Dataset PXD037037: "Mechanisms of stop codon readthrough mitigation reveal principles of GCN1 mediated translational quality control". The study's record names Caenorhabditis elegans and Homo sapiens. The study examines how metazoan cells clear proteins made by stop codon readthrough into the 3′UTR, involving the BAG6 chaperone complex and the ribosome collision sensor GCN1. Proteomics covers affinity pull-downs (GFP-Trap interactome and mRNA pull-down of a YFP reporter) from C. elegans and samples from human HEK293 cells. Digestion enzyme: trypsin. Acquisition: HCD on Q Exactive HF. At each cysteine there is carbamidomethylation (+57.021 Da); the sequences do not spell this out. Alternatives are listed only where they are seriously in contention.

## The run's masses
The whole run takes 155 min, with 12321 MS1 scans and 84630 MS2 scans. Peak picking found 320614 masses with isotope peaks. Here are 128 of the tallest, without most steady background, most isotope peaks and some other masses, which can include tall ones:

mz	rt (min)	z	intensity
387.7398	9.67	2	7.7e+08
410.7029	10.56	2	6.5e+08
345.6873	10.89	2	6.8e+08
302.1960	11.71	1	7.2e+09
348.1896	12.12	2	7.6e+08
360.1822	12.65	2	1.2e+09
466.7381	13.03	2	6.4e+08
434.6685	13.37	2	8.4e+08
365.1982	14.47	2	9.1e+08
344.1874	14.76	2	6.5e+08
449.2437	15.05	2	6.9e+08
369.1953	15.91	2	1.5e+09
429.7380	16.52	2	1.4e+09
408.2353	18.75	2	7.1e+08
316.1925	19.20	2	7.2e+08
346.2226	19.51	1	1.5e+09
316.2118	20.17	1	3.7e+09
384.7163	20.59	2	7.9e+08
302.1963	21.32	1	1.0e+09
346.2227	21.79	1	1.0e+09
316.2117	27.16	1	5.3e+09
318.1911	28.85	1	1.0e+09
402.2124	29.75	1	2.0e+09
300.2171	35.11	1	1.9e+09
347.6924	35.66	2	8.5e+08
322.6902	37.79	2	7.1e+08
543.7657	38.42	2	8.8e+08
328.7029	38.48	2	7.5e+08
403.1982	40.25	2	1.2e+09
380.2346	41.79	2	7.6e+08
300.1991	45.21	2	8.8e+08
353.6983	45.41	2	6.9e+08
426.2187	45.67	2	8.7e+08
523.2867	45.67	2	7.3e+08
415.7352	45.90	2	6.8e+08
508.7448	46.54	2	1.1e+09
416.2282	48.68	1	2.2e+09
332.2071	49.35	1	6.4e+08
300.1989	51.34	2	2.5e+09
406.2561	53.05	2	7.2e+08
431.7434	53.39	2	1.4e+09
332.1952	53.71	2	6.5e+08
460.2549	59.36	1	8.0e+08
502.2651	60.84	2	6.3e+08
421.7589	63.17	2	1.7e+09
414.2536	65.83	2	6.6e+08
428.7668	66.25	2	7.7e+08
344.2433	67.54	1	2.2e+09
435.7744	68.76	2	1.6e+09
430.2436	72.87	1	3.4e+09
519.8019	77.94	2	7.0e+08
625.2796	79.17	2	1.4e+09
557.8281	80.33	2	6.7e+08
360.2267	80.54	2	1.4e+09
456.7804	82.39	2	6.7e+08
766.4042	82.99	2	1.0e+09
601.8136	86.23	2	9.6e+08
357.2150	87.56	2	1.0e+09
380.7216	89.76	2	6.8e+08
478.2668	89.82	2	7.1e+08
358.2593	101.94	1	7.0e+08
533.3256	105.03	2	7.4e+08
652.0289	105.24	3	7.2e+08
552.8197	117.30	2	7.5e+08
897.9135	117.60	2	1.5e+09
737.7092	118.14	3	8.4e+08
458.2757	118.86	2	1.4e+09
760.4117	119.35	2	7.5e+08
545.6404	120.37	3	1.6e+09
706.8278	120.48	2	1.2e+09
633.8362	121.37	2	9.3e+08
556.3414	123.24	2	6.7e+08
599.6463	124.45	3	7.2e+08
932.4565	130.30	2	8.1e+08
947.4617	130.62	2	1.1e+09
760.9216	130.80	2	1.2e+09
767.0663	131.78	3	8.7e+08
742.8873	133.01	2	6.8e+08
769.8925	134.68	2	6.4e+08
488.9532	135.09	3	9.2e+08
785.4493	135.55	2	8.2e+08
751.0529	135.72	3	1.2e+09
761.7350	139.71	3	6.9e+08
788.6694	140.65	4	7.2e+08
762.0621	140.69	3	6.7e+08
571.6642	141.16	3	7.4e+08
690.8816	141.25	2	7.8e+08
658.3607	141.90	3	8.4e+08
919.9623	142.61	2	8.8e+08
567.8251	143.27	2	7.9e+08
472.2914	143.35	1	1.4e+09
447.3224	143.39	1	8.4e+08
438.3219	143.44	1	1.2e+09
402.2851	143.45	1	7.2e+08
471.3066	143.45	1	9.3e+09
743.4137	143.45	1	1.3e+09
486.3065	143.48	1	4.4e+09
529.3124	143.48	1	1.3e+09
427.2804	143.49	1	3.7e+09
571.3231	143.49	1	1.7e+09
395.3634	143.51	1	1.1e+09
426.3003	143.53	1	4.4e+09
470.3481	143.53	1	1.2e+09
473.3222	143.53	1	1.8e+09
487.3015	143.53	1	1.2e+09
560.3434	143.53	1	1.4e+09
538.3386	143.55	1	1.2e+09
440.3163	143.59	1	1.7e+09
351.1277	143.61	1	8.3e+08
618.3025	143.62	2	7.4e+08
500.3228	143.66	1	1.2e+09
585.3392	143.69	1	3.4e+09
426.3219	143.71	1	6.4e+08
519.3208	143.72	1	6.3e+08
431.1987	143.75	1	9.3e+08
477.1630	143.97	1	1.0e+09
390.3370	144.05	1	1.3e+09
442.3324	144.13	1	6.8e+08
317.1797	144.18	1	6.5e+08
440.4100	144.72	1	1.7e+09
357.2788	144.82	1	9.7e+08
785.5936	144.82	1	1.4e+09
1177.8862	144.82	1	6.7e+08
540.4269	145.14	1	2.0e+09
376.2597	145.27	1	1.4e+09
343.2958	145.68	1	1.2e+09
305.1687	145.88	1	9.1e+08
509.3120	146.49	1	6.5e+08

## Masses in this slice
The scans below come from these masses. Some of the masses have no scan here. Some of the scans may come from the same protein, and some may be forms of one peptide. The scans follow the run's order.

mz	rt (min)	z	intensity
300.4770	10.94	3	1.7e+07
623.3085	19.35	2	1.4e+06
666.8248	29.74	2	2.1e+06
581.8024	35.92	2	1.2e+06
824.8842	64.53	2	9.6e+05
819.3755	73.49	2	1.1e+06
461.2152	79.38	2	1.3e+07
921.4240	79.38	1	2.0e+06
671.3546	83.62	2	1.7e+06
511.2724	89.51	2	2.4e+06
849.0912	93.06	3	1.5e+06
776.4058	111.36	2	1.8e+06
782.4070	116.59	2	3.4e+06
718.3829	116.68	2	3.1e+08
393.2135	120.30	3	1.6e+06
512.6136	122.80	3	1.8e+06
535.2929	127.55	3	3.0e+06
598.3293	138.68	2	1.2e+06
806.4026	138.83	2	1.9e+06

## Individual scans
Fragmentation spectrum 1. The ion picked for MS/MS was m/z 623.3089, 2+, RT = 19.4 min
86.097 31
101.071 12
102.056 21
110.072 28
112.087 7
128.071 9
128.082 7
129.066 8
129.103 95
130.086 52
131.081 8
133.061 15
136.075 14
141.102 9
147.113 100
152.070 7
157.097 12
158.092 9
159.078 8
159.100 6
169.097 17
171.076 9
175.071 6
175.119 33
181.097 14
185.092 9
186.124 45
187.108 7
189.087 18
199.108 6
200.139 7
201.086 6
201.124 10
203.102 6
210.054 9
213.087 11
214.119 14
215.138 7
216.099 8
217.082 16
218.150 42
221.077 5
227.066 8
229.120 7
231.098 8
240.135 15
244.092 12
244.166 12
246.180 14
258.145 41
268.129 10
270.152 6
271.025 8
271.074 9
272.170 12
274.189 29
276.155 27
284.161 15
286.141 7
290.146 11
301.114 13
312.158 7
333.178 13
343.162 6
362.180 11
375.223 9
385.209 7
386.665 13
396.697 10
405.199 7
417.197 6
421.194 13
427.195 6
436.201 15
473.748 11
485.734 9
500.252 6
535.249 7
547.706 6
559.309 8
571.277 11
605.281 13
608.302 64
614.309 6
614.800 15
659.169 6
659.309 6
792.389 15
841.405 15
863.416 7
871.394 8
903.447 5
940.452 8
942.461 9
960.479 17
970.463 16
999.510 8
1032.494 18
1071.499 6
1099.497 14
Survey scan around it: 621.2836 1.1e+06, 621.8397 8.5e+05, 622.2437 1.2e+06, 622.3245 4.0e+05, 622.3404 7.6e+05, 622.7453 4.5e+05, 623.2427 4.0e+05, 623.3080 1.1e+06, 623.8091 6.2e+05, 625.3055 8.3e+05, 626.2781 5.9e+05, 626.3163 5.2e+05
Candidate sequences: {"NVEIRNDEEK": "55%"}
Peak annotations: 86.10 is immonium L/I; 102.06 is immonium E; 112.09 is immonium R-17; 129.10 is y1-18; 130.09 is y1-17; 147.11 is y1; 186.12 is a2; 214.12 is b2; 258.15 is y2-18; 276.16 is y2; 343.16 is b3; 405.20 is y3; 485.73 is b8(2+); 614.31 is p-18(2+); 614.80 is p-17(2+); 841.41 is b7; 903.45 is y7; 942.46 is a8; 970.46 is b8; 1032.49 is y8; 1099.50 is b9

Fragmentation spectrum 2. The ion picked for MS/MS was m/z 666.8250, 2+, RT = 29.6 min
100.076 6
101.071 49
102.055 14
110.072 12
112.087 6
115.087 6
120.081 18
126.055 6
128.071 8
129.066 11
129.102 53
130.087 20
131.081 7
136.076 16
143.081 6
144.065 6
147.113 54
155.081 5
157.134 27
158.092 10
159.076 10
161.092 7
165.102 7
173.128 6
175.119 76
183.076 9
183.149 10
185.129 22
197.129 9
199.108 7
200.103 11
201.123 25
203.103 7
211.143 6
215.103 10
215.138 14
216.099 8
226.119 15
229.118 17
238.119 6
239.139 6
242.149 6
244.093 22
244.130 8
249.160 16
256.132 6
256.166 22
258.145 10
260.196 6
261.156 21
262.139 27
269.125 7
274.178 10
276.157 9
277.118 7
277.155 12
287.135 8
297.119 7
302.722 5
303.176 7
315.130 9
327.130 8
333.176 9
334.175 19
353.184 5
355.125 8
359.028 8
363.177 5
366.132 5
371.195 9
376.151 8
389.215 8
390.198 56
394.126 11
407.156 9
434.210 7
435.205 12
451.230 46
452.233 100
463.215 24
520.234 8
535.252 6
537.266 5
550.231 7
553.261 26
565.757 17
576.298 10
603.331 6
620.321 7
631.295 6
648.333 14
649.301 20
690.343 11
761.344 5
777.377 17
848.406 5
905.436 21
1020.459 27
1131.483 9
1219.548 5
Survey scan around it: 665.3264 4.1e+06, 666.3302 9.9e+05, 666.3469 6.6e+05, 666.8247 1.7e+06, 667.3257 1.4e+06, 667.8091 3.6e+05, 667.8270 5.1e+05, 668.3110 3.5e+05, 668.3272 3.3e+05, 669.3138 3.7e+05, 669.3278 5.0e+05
Candidate sequences: {"IAQDGASNLSDNK": "99%"}
Peak annotations: 101.07 is immonium Q; 129.10 is y1-18; 130.09 is y1-17; 147.11 is y1; 157.13 is a2; 185.13 is b2; 216.10 is internal-GAS; 244.09 is internal-DGA; 244.13 is y2-17; 261.16 is y2; 315.13 is internal-AQD; 463.22 is y4; 565.76 is y11-18(2+); 576.30 is y5; 690.34 is y6; 777.38 is y7; 848.41 is y8; 905.44 is y9; 1020.46 is y10; 1131.48 is y11-17; 1219.55 is y12

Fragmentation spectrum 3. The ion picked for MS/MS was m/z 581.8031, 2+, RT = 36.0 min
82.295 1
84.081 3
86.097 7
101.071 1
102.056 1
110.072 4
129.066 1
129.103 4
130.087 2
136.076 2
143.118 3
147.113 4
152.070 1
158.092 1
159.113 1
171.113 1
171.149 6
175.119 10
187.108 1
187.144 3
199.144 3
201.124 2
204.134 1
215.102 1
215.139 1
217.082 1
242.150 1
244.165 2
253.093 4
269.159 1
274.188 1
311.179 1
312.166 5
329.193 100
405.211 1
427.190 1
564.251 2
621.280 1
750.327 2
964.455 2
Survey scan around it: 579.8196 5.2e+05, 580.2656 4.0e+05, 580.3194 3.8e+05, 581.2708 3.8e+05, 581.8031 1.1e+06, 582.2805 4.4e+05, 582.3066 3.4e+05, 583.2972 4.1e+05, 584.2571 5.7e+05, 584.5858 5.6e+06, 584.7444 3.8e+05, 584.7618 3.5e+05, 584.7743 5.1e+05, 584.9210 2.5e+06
Candidate sequences: {"VVTIETDNGSK": "90%"}
Peak annotations: 84.08 is immonium K-17; 86.10 is immonium L/I; 102.06 is immonium E; 129.10 is y1-18; 130.09 is y1-17; 147.11 is y1; 171.15 is a2; 199.14 is b2; 405.21 is y4; 621.28 is y6; 750.33 is y7; 964.46 is y9

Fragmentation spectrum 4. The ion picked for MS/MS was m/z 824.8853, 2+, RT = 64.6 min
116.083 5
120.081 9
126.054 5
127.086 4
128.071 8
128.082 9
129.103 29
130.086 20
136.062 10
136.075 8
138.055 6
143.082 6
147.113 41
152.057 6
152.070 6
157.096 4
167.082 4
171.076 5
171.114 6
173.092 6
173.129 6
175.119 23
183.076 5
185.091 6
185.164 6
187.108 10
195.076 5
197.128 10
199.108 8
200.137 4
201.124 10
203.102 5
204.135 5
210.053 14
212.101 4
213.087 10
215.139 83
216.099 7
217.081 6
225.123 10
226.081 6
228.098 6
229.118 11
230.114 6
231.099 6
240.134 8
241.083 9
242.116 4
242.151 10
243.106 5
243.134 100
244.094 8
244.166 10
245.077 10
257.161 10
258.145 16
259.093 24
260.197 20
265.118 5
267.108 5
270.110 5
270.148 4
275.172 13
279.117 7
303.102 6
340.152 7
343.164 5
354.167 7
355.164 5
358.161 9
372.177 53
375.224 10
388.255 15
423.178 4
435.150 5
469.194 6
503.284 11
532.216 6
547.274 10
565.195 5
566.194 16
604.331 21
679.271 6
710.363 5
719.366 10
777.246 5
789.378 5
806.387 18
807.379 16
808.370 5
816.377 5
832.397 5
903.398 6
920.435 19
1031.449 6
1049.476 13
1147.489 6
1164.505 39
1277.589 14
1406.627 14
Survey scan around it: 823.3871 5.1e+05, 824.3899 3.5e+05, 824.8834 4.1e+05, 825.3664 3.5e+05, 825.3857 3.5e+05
Candidate sequences: {"IEELDENSDTDLQK": "99%"}
Peak annotations: 129.10 is y1-18; 130.09 is y1-17; 147.11 is y1; 201.12 is internal-LD-28; 215.14 is a2; 216.10 is internal-EN-28; 217.08 is internal-DT; 225.12 is b2-18; 226.08 is internal-EN-18; 229.12 is internal-LD; 231.10 is internal-EE-28; 241.08 is internal-EE-18; 242.15 is internal-LQ; 243.13 is b2; 244.09 is internal-EN; 245.08 is internal-DE; 257.16 is y2-18; 258.15 is y2-17; 259.09 is internal-EE; 275.17 is y2; 340.15 is internal-ELD-18; 354.17 is b3-18; 358.16 is internal-ELD; 372.18 is b3; 388.26 is y3; 503.28 is y4; 604.33 is y5; 719.37 is y6; 806.39 is y7; 816.38 is p-17(2+); 903.40 is y8-17; 920.44 is y8; 1049.48 is y9; 1164.51 is y10; 1277.59 is y11; 1406.63 is y12

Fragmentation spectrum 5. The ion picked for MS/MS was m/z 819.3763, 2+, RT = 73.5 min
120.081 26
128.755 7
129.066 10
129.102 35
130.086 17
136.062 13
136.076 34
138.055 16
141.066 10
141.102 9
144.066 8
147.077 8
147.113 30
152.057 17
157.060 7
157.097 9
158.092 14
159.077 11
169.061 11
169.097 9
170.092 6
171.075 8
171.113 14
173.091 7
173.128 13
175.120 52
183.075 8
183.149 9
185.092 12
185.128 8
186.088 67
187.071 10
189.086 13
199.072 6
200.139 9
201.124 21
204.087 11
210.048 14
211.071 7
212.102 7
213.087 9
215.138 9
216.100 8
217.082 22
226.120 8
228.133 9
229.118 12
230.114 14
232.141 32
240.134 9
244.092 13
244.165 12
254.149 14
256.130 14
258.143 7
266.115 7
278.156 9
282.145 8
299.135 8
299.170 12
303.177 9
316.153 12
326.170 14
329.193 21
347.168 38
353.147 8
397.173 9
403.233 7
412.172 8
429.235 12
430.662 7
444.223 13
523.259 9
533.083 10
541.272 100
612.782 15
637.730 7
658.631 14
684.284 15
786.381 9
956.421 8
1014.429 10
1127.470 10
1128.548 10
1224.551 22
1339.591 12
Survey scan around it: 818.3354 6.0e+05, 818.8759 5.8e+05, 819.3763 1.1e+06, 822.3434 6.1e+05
Candidate sequences: {"ANIDPIDDQDPPN[+0.9840]GR": "95%"}
Peak annotations: 158.09 is a2; 169.06 is b2-17; 175.12 is y1; 186.09 is b2; 232.14 is y2; 282.15 is b3-17; 299.17 is b3; 326.17 is internal-IDP; 347.17 is y3; 397.17 is b4-17; 444.22 is y4; 541.27 is y5; 612.78 is y11(2+); 684.28 is internal-PIDDQD; 1014.43 is y9; 1224.55 is y11; 1339.59 is y12

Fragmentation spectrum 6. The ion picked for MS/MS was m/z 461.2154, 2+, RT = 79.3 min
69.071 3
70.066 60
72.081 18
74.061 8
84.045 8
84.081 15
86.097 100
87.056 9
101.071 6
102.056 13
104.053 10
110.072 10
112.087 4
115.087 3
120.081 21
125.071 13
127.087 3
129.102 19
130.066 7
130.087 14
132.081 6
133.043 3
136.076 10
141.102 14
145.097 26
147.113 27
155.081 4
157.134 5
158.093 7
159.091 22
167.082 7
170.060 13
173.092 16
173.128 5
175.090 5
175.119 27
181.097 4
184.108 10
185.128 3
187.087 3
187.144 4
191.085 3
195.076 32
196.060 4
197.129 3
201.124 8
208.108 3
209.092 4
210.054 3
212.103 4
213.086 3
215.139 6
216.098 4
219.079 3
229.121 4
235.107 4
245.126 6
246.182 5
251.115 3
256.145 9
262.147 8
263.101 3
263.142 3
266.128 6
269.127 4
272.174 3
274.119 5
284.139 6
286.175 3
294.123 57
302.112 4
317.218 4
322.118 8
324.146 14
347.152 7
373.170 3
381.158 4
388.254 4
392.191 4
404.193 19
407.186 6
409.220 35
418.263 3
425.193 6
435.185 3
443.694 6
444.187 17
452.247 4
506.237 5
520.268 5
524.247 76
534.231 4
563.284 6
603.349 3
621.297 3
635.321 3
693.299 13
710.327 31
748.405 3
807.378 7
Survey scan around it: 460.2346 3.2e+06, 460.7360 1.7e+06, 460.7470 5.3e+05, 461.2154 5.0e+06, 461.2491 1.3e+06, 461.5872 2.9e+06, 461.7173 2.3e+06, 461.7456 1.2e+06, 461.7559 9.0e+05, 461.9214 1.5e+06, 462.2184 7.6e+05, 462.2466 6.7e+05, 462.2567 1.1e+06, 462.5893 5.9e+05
Candidate sequences: {"NPWDFSR": "99%"}
Peak annotations: 70.07 is immonium P; 87.06 is a1; 112.09 is immonium R-17; 120.08 is immonium F; 158.09 is y1-17; 159.09 is immonium W; 175.12 is y1; 184.11 is a2; 195.08 is b2-17; 212.10 is b2; 245.13 is y2-17; 347.15 is y5-17(2+); 381.16 is b3-17; 392.19 is y3-17; 404.19 is y6(2+); 409.22 is y3; 506.24 is y4-18; 524.25 is y4; 693.30 is y5-17; 710.33 is y5; 807.38 is y6

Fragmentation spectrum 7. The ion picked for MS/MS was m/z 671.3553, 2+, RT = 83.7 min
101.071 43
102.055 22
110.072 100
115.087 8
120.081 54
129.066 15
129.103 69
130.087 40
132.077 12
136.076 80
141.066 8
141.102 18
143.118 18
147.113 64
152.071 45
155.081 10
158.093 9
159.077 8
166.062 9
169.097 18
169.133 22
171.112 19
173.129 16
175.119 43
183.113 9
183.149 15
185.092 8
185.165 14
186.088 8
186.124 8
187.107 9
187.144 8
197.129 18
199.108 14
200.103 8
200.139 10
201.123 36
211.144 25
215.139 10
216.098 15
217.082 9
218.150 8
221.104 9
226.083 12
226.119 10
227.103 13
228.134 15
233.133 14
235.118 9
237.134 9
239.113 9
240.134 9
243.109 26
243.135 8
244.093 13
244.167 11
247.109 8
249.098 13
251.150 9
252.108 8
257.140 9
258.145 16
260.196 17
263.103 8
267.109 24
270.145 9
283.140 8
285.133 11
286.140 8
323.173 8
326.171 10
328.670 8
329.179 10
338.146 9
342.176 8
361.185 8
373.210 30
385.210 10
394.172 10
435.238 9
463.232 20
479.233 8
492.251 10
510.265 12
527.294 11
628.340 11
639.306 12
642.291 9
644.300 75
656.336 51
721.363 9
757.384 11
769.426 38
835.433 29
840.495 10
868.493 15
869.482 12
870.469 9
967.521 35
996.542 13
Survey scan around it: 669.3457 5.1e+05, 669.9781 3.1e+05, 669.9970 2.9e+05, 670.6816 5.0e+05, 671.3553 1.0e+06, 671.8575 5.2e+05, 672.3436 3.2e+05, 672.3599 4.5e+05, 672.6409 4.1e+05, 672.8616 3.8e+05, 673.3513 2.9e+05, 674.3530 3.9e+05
Candidate sequences: {"LSSSPLIPGEADR": "90%"}
Peak annotations: 102.06 is immonium E; 158.09 is y1-17; 173.13 is a2; 175.12 is y1; 183.11 is b2-18; 201.12 is b2; 270.15 is b3-18; 361.19 is y3; 644.30 is y6; 757.38 is y7; 870.47 is y8; 967.52 is y9

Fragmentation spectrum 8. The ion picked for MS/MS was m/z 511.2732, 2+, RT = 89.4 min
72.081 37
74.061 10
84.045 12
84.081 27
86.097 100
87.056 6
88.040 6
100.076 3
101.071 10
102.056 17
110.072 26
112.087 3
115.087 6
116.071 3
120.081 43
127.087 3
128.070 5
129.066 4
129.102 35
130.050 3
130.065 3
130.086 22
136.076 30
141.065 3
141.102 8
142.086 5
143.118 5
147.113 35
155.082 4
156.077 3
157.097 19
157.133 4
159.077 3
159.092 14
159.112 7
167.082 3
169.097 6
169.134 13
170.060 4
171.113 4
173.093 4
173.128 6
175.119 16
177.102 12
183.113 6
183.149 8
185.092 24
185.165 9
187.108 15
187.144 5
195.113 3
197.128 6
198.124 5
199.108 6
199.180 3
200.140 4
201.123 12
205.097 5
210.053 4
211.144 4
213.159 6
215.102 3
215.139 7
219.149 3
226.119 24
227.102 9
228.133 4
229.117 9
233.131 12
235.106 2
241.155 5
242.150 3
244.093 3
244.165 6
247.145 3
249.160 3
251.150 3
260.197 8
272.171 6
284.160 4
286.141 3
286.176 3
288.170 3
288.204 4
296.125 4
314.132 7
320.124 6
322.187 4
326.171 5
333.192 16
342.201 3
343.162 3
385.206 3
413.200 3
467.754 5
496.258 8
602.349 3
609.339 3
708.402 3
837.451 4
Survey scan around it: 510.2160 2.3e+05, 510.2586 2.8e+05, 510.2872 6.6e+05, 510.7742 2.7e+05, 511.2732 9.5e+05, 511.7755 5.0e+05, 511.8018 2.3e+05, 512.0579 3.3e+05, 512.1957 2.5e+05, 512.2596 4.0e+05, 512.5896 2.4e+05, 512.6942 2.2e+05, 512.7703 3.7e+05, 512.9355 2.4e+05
Candidate sequences: {"SPEVIYWK": "99%"}
Peak annotations: 72.08 is immonium V; 84.05 is immonium E-18; 84.08 is immonium K-17; 86.10 is immonium L/I; 102.06 is immonium E; 129.10 is y1-18; 130.09 is y1-17; 136.08 is immonium Y; 147.11 is y1; 157.10 is a2; 159.09 is immonium W; 167.08 is b2-18; 185.09 is b2; 286.14 is a3; 296.13 is b3-18; 314.13 is b3; 326.17 is internal-PEV; 333.19 is y2; 342.20 is internal-EVI; 385.21 is a4; 413.20 is b4; 467.75 is y7(2+); 496.26 is y3; 609.34 is y4; 708.40 is y5; 837.45 is y6

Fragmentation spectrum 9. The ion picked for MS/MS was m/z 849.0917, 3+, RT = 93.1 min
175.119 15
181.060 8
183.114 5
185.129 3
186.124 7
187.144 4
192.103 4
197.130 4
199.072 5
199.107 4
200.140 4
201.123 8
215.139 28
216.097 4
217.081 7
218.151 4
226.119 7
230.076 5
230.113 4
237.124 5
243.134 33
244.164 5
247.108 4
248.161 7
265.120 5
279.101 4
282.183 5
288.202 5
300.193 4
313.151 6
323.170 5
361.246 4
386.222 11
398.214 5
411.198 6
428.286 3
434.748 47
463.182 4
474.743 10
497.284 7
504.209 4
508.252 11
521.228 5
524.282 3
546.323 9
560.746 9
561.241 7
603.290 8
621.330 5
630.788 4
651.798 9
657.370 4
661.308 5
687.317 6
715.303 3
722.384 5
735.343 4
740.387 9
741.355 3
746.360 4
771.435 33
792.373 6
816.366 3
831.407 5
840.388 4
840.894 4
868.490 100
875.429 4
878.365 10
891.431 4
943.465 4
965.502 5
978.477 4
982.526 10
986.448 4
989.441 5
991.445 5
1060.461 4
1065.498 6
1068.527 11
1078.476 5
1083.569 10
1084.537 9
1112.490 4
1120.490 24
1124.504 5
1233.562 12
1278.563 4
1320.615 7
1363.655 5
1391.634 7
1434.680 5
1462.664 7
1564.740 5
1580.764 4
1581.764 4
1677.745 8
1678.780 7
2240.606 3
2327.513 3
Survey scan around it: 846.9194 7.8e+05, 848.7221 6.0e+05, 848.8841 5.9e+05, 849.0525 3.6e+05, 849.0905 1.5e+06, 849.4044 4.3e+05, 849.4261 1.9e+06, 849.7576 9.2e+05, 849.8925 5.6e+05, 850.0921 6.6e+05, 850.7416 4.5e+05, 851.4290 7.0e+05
Candidate sequences: {"IEYDVDRNDISAATNPPQGQLTK": "99%"}
Peak annotations: 183.11 is internal-IS-18; 201.12 is internal-IS; 215.14 is a2; 216.10 is internal-TN; 226.12 is internal-PQ; 230.08 is internal-ND; 230.11 is internal-SAA; 243.13 is b2; 248.16 is y2; 313.15 is internal-TNP; 323.17 is internal-PPQ; 361.25 is y3; 386.22 is y7(2+); 411.20 is internal-PQGQ; 434.75 is y8(2+); 508.25 is internal-PPQGQ; 521.23 is b4; 524.28 is internal-PQGQL; 546.32 is y5; 560.75 is b9(2+); 621.33 is internal-PPQGQL; 651.80 is b11-18(2+); 657.37 is y6-17; 687.32 is b12-18(2+); 771.44 is y7; 868.49 is y8; 891.43 is b7; 965.50 is y9-17; 982.53 is y9; 1083.57 is y10; 1120.49 is b9; 1233.56 is b10; 1320.62 is b11; 1363.66 is a12; 1391.63 is b12; 1434.68 is a13; 1462.66 is b13; 1677.75 is b15

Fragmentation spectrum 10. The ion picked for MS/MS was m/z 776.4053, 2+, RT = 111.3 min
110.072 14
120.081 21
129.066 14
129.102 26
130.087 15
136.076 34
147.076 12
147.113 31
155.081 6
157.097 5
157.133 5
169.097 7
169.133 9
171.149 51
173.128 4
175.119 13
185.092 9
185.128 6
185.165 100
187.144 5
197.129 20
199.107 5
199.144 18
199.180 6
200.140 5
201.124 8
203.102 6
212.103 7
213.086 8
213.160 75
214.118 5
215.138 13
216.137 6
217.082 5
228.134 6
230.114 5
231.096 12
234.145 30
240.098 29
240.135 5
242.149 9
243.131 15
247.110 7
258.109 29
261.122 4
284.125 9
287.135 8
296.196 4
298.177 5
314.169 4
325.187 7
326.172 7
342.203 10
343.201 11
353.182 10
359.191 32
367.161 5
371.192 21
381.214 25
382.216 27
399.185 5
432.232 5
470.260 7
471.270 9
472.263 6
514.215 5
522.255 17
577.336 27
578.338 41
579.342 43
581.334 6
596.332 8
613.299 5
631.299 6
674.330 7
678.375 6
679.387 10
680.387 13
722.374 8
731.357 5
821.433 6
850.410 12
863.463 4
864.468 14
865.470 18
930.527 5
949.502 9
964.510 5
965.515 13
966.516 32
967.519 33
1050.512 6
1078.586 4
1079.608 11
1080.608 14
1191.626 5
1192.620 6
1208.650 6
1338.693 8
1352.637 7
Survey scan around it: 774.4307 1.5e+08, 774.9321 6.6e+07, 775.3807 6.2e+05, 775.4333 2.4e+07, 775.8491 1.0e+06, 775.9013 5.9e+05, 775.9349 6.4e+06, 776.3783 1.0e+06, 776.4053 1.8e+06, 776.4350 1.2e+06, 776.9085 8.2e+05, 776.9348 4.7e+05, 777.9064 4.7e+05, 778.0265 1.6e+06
Candidate sequences: {"VVDSDTLVSIYPDK at M+1": "80%"}
Peak annotations: 129.10 is y1-18; 130.09 is y1-17; 136.08 is immonium Y; 147.11 is y1; 171.15 is a2; 199.14 is b2; 314.17 is b3; 359.19 is y3; 522.26 is y4; 722.37 is y6; 821.43 is y7; 1192.62 is b11; 1352.64 is y12

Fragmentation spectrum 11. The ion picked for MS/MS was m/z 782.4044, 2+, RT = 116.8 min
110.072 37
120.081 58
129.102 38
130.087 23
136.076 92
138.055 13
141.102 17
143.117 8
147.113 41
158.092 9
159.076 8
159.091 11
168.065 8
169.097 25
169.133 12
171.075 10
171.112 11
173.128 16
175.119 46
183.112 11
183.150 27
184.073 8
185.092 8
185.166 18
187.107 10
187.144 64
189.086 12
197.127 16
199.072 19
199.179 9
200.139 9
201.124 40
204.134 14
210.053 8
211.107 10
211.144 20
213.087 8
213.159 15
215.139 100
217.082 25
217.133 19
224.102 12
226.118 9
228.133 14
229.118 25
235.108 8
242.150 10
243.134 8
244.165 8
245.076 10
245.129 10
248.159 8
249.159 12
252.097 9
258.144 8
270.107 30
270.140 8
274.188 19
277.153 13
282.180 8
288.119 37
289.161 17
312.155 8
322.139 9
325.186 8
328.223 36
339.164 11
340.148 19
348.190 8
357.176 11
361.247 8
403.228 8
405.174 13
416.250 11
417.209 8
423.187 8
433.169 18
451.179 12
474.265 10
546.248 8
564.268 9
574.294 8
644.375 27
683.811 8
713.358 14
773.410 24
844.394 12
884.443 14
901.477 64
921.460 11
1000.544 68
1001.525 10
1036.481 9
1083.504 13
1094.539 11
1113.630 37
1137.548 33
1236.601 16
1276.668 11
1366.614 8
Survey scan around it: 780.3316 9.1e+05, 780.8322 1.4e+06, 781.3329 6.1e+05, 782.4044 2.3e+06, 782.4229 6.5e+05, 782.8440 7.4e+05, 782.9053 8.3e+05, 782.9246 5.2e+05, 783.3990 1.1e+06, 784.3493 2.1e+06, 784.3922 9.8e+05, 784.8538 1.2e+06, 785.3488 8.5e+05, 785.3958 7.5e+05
Candidate sequences: {"ESAYLVQEGLAEVR": "99%"}
Peak annotations: 136.08 is immonium Y; 158.09 is y1-17; 175.12 is y1; 189.09 is a2; 199.07 is b2-18; 217.08 is b2; 242.15 is internal-GLA; 270.11 is b3-18; 274.19 is y2; 288.12 is b3; 322.14 is internal-SAY; 339.16 is internal-VQE-18; 348.19 is internal-AYL; 357.18 is internal-VQE; 403.23 is y3; 423.19 is a4; 433.17 is b4-18; 451.18 is b4; 474.27 is y4; 546.25 is b5-18; 564.27 is b5; 644.38 is y6; 773.41 is y7; 884.44 is y8-17; 901.48 is y8; 1000.54 is y9; 1113.63 is y10; 1276.67 is y11

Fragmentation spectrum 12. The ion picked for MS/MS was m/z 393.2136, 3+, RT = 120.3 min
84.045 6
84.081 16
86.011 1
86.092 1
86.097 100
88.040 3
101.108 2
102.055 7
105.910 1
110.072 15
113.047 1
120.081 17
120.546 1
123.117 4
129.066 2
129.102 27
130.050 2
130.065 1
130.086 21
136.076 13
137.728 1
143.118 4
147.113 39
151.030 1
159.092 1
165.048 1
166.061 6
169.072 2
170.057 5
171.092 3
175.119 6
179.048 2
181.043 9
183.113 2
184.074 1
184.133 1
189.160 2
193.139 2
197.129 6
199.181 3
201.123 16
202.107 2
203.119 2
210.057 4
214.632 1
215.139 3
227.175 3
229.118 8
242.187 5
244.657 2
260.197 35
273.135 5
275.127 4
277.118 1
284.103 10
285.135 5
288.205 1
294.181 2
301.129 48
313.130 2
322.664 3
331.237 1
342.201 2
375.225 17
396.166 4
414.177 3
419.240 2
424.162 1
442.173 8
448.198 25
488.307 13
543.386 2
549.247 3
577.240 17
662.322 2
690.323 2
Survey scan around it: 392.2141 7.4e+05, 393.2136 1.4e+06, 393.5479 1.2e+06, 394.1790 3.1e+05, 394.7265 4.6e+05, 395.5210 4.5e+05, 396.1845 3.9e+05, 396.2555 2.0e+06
Candidate sequences: {"YHFEILDLK": "95%"}
Peak annotations: 84.05 is immonium E-18; 84.08 is immonium K-17; 86.10 is immonium L/I; 88.04 is immonium D; 101.11 is immonium K; 102.06 is immonium E; 110.07 is immonium H; 120.08 is immonium F; 129.10 is y1-18; 130.09 is y1-17; 136.08 is immonium Y; 147.11 is y1; 199.18 is internal-IL-28; 201.12 is internal-LD-28; 227.18 is internal-IL; 229.12 is internal-LD; 242.19 is y2-18; 244.66 is y4(2+); 260.20 is y2; 273.14 is a2; 277.12 is internal-FE; 285.14 is internal-HF; 301.13 is b2; 342.20 is internal-ILD; 375.23 is y3; 396.17 is internal-HFE-18; 414.18 is internal-HFE; 448.20 is b3; 488.31 is y4; 549.25 is a4; 577.24 is b4; 690.32 is b5

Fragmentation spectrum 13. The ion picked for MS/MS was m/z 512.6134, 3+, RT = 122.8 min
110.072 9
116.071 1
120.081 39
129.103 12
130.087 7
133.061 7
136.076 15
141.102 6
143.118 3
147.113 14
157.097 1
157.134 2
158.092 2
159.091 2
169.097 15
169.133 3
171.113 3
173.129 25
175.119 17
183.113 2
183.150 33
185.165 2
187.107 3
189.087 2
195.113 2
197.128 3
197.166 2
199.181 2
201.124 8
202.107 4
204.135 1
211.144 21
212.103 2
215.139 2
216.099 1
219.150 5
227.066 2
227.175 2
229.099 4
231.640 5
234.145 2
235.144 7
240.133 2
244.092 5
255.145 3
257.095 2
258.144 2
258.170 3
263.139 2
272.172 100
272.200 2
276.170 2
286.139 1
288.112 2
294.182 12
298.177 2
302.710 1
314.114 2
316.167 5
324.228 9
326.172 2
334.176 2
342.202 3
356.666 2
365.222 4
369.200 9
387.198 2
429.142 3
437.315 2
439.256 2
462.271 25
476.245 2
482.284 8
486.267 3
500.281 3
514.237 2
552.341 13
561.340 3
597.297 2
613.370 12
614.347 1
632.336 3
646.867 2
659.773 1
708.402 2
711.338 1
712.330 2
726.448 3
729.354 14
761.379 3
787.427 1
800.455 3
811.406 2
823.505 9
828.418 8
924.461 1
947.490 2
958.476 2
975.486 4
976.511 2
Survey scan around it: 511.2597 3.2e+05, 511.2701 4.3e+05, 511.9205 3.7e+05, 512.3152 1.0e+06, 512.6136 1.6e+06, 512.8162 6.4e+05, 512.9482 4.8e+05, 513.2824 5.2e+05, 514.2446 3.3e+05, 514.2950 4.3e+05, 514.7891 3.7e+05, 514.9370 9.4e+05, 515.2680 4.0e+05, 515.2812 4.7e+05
Candidate sequences: {"DQLRTDVFVPAFK": "99%"}
Peak annotations: 120.08 is immonium F; 129.10 is y1-18; 130.09 is y1-17; 147.11 is y1; 183.11 is y3(2+); 216.10 is a2; 227.07 is b2-17; 231.64 is y4(2+); 244.09 is b2; 276.17 is y2-18; 294.18 is y2; 316.17 is internal-PAF; 356.67 is b6-17(2+); 365.22 is y3; 462.27 is y4; 486.27 is internal-LRTD; 561.34 is y5; 597.30 is b5-17; 646.87 is y11(2+); 708.40 is y6; 711.34 is b6-18; 712.33 is b6-17; 729.35 is b6; 828.42 is b7; 947.49 is a8; 975.49 is b8

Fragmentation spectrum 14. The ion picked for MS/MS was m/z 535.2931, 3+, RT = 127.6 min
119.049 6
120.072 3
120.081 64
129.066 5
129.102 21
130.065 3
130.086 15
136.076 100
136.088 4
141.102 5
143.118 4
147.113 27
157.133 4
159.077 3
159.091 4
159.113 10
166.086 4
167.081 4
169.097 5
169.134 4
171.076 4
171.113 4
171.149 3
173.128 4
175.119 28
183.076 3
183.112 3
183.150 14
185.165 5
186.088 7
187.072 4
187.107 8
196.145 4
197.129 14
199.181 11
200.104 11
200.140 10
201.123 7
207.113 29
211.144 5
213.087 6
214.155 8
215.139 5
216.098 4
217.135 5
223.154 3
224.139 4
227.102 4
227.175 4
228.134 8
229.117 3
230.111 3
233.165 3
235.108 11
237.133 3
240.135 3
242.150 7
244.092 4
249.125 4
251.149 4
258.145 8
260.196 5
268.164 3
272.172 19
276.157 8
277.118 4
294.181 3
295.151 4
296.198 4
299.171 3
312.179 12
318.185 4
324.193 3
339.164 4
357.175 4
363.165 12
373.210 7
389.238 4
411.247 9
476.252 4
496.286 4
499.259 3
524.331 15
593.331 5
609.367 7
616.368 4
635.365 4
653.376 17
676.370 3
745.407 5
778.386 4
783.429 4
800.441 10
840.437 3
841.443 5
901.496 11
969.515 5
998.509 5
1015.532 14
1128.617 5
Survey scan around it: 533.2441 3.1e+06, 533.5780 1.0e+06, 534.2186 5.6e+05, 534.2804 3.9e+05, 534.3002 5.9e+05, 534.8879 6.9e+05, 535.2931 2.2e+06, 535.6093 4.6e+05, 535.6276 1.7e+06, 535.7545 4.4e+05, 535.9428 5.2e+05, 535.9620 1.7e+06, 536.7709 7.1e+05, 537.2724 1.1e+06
Candidate sequences: {"YAQLINTFELVHR": "99%"}
Peak annotations: 120.08 is immonium F; 136.08 is immonium Y; 175.12 is y1; 199.18 is internal-LI-28; 200.10 is internal-AQ; 200.14 is internal-IN-28; 207.11 is a2; 214.16 is internal-QL-28; 216.10 is internal-NT; 227.18 is internal-LI; 228.13 is internal-IN; 235.11 is b2; 237.13 is internal-VH; 242.15 is internal-QL; 249.13 is internal-TF; 277.12 is internal-FE; 295.15 is y2-17; 312.18 is y2; 318.19 is y5-18(2+); 363.17 is b3; 411.25 is y3; 476.25 is b4; 499.26 is y8-18(2+); 524.33 is y4; 635.37 is y5-18; 653.38 is y5; 800.44 is y6; 901.50 is y7; 998.51 is y8-17; 1015.53 is y8; 1128.62 is y9

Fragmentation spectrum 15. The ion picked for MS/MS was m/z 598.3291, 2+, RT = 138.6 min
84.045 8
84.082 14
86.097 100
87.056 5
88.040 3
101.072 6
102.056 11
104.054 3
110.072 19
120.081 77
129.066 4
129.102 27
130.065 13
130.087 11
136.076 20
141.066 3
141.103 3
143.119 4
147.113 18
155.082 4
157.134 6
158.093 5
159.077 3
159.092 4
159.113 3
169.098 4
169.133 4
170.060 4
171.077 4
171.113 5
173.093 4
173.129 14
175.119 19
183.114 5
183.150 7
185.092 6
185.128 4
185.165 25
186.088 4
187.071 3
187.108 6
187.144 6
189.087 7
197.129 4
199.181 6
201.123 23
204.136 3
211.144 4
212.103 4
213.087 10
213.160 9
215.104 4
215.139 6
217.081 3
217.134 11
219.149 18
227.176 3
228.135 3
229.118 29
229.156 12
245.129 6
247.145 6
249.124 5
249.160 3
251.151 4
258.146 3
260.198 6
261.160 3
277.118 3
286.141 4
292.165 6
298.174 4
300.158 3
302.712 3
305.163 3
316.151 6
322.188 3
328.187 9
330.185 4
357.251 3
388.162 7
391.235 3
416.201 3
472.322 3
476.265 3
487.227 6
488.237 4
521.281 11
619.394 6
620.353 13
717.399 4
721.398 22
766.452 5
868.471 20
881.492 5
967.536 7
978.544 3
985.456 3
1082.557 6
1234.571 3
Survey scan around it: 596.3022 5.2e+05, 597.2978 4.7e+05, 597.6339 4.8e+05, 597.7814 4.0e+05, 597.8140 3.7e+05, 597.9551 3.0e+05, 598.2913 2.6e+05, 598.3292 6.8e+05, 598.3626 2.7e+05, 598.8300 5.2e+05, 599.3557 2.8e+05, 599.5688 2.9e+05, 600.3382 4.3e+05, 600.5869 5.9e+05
Candidate sequences: {"IDVFTVAQFR": "99%"}
Peak annotations: 84.05 is immonium Q-17; 86.10 is immonium L/I; 88.04 is immonium D; 101.07 is immonium Q; 120.08 is immonium F; 158.09 is y1-17; 175.12 is y1; 201.12 is a2; 229.12 is b2; 305.16 is y2-17; 322.19 is y2; 328.19 is b3; 521.28 is y4; 620.35 is y5; 721.40 is y6; 868.47 is y7; 967.54 is y8; 1082.56 is y9

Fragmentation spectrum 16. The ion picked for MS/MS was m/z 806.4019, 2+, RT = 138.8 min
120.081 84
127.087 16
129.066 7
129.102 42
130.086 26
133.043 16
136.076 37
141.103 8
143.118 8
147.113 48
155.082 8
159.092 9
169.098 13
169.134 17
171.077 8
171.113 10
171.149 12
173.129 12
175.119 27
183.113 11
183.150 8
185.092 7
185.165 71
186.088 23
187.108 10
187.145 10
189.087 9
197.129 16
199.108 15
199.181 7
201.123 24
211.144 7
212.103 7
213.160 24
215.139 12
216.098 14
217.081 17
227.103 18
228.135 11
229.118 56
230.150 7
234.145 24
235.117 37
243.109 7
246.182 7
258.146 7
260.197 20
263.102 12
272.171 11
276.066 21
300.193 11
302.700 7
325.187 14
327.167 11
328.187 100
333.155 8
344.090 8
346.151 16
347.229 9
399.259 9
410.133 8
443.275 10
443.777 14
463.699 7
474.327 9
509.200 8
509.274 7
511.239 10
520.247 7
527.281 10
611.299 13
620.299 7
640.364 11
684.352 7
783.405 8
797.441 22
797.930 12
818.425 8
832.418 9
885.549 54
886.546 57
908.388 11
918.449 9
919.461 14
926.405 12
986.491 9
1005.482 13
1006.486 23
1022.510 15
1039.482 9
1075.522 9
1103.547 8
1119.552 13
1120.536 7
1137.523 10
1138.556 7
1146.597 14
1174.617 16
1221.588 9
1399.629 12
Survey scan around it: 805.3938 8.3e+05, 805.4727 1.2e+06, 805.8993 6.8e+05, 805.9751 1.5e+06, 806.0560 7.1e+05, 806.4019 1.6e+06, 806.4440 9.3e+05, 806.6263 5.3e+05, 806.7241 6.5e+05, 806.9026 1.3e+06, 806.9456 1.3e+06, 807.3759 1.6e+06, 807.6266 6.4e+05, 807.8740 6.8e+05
Candidate sequences: {"VIDFDGFEENVISK": "99%"}
Peak annotations: 120.08 is immonium F; 129.10 is y1-18; 130.09 is y1-17; 147.11 is y1; 185.17 is a2; 213.16 is b2; 234.15 is y2; 300.19 is a3; 328.19 is b3; 347.23 is y3; 818.43 is y7; 1005.48 is y9-17; 1022.51 is y9; 1399.63 is y12

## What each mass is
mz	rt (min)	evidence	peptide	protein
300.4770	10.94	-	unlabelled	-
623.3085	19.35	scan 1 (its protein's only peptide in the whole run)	NVEIRNDEEK (uncertain)	ulp-1, if the peptide is right (rests on one peptide)
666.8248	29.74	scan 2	IAQDGASNLSDNK	F09G2.8
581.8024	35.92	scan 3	VVTIETDNGSK	klp-18
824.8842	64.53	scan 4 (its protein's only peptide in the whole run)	IEELDENSDTDLQK	T19C3.4 (rests on one peptide)
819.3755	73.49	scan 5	ANIDPIDDQDPPN[+0.9840]GR	BTB domain-containing protein (Q21899)
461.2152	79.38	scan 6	NPWDFSR	faah-4
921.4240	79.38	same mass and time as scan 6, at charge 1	NPWDFSR	faah-4
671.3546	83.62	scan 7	LSSSPLIPGEADR	pmk-3
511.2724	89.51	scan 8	SPEVIYWK	pmk-3
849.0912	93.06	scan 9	IEYDVDRNDISAATNPPQGQLTK	F54C8.7
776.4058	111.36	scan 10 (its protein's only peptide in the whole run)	VVDSDTLVSIYPDK at M+1 (uncertain)	B3/B4 tRNA-binding domain-containing protein (Q9N3F2), if the peptide is right (rests on one peptide)
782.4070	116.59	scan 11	ESAYLVQEGLAEVR	F09G2.8
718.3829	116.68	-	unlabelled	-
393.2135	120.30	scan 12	YHFEILDLK	rsa-1
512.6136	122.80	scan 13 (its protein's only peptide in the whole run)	DQLRTDVFVPAFK	gst-6 (rests on one peptide)
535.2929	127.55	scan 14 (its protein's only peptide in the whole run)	YAQLINTFELVHR	Rho-GAP domain-containing protein (H2KZV4) (rests on one peptide)
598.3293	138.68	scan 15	IDVFTVAQFR	rsa-1
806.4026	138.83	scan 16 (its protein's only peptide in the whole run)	VIDFDGFEENVISK	C34C12.7 (rests on one peptide)

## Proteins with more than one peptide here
- Scans 2 and 11: 2 peptides of Probable phospholipase D F09G2.8 (F09G2.8, O17405). These scans cover residues 237-263 of its 554 residues.
- Scans 7 and 8: 2 peptides of Mitogen-activated protein kinase pmk-3 (pmk-3, O44514). These scans cover residues 295-302 and 462-474 of its 474 residues.
- Scans 12 and 15: 2 peptides of Serine/threonine-protein phosphatase 2A regulatory subunit rsa-1 (rsa-1, O02217). These scans cover residues 231-240 and 313-321 of its 404 residues.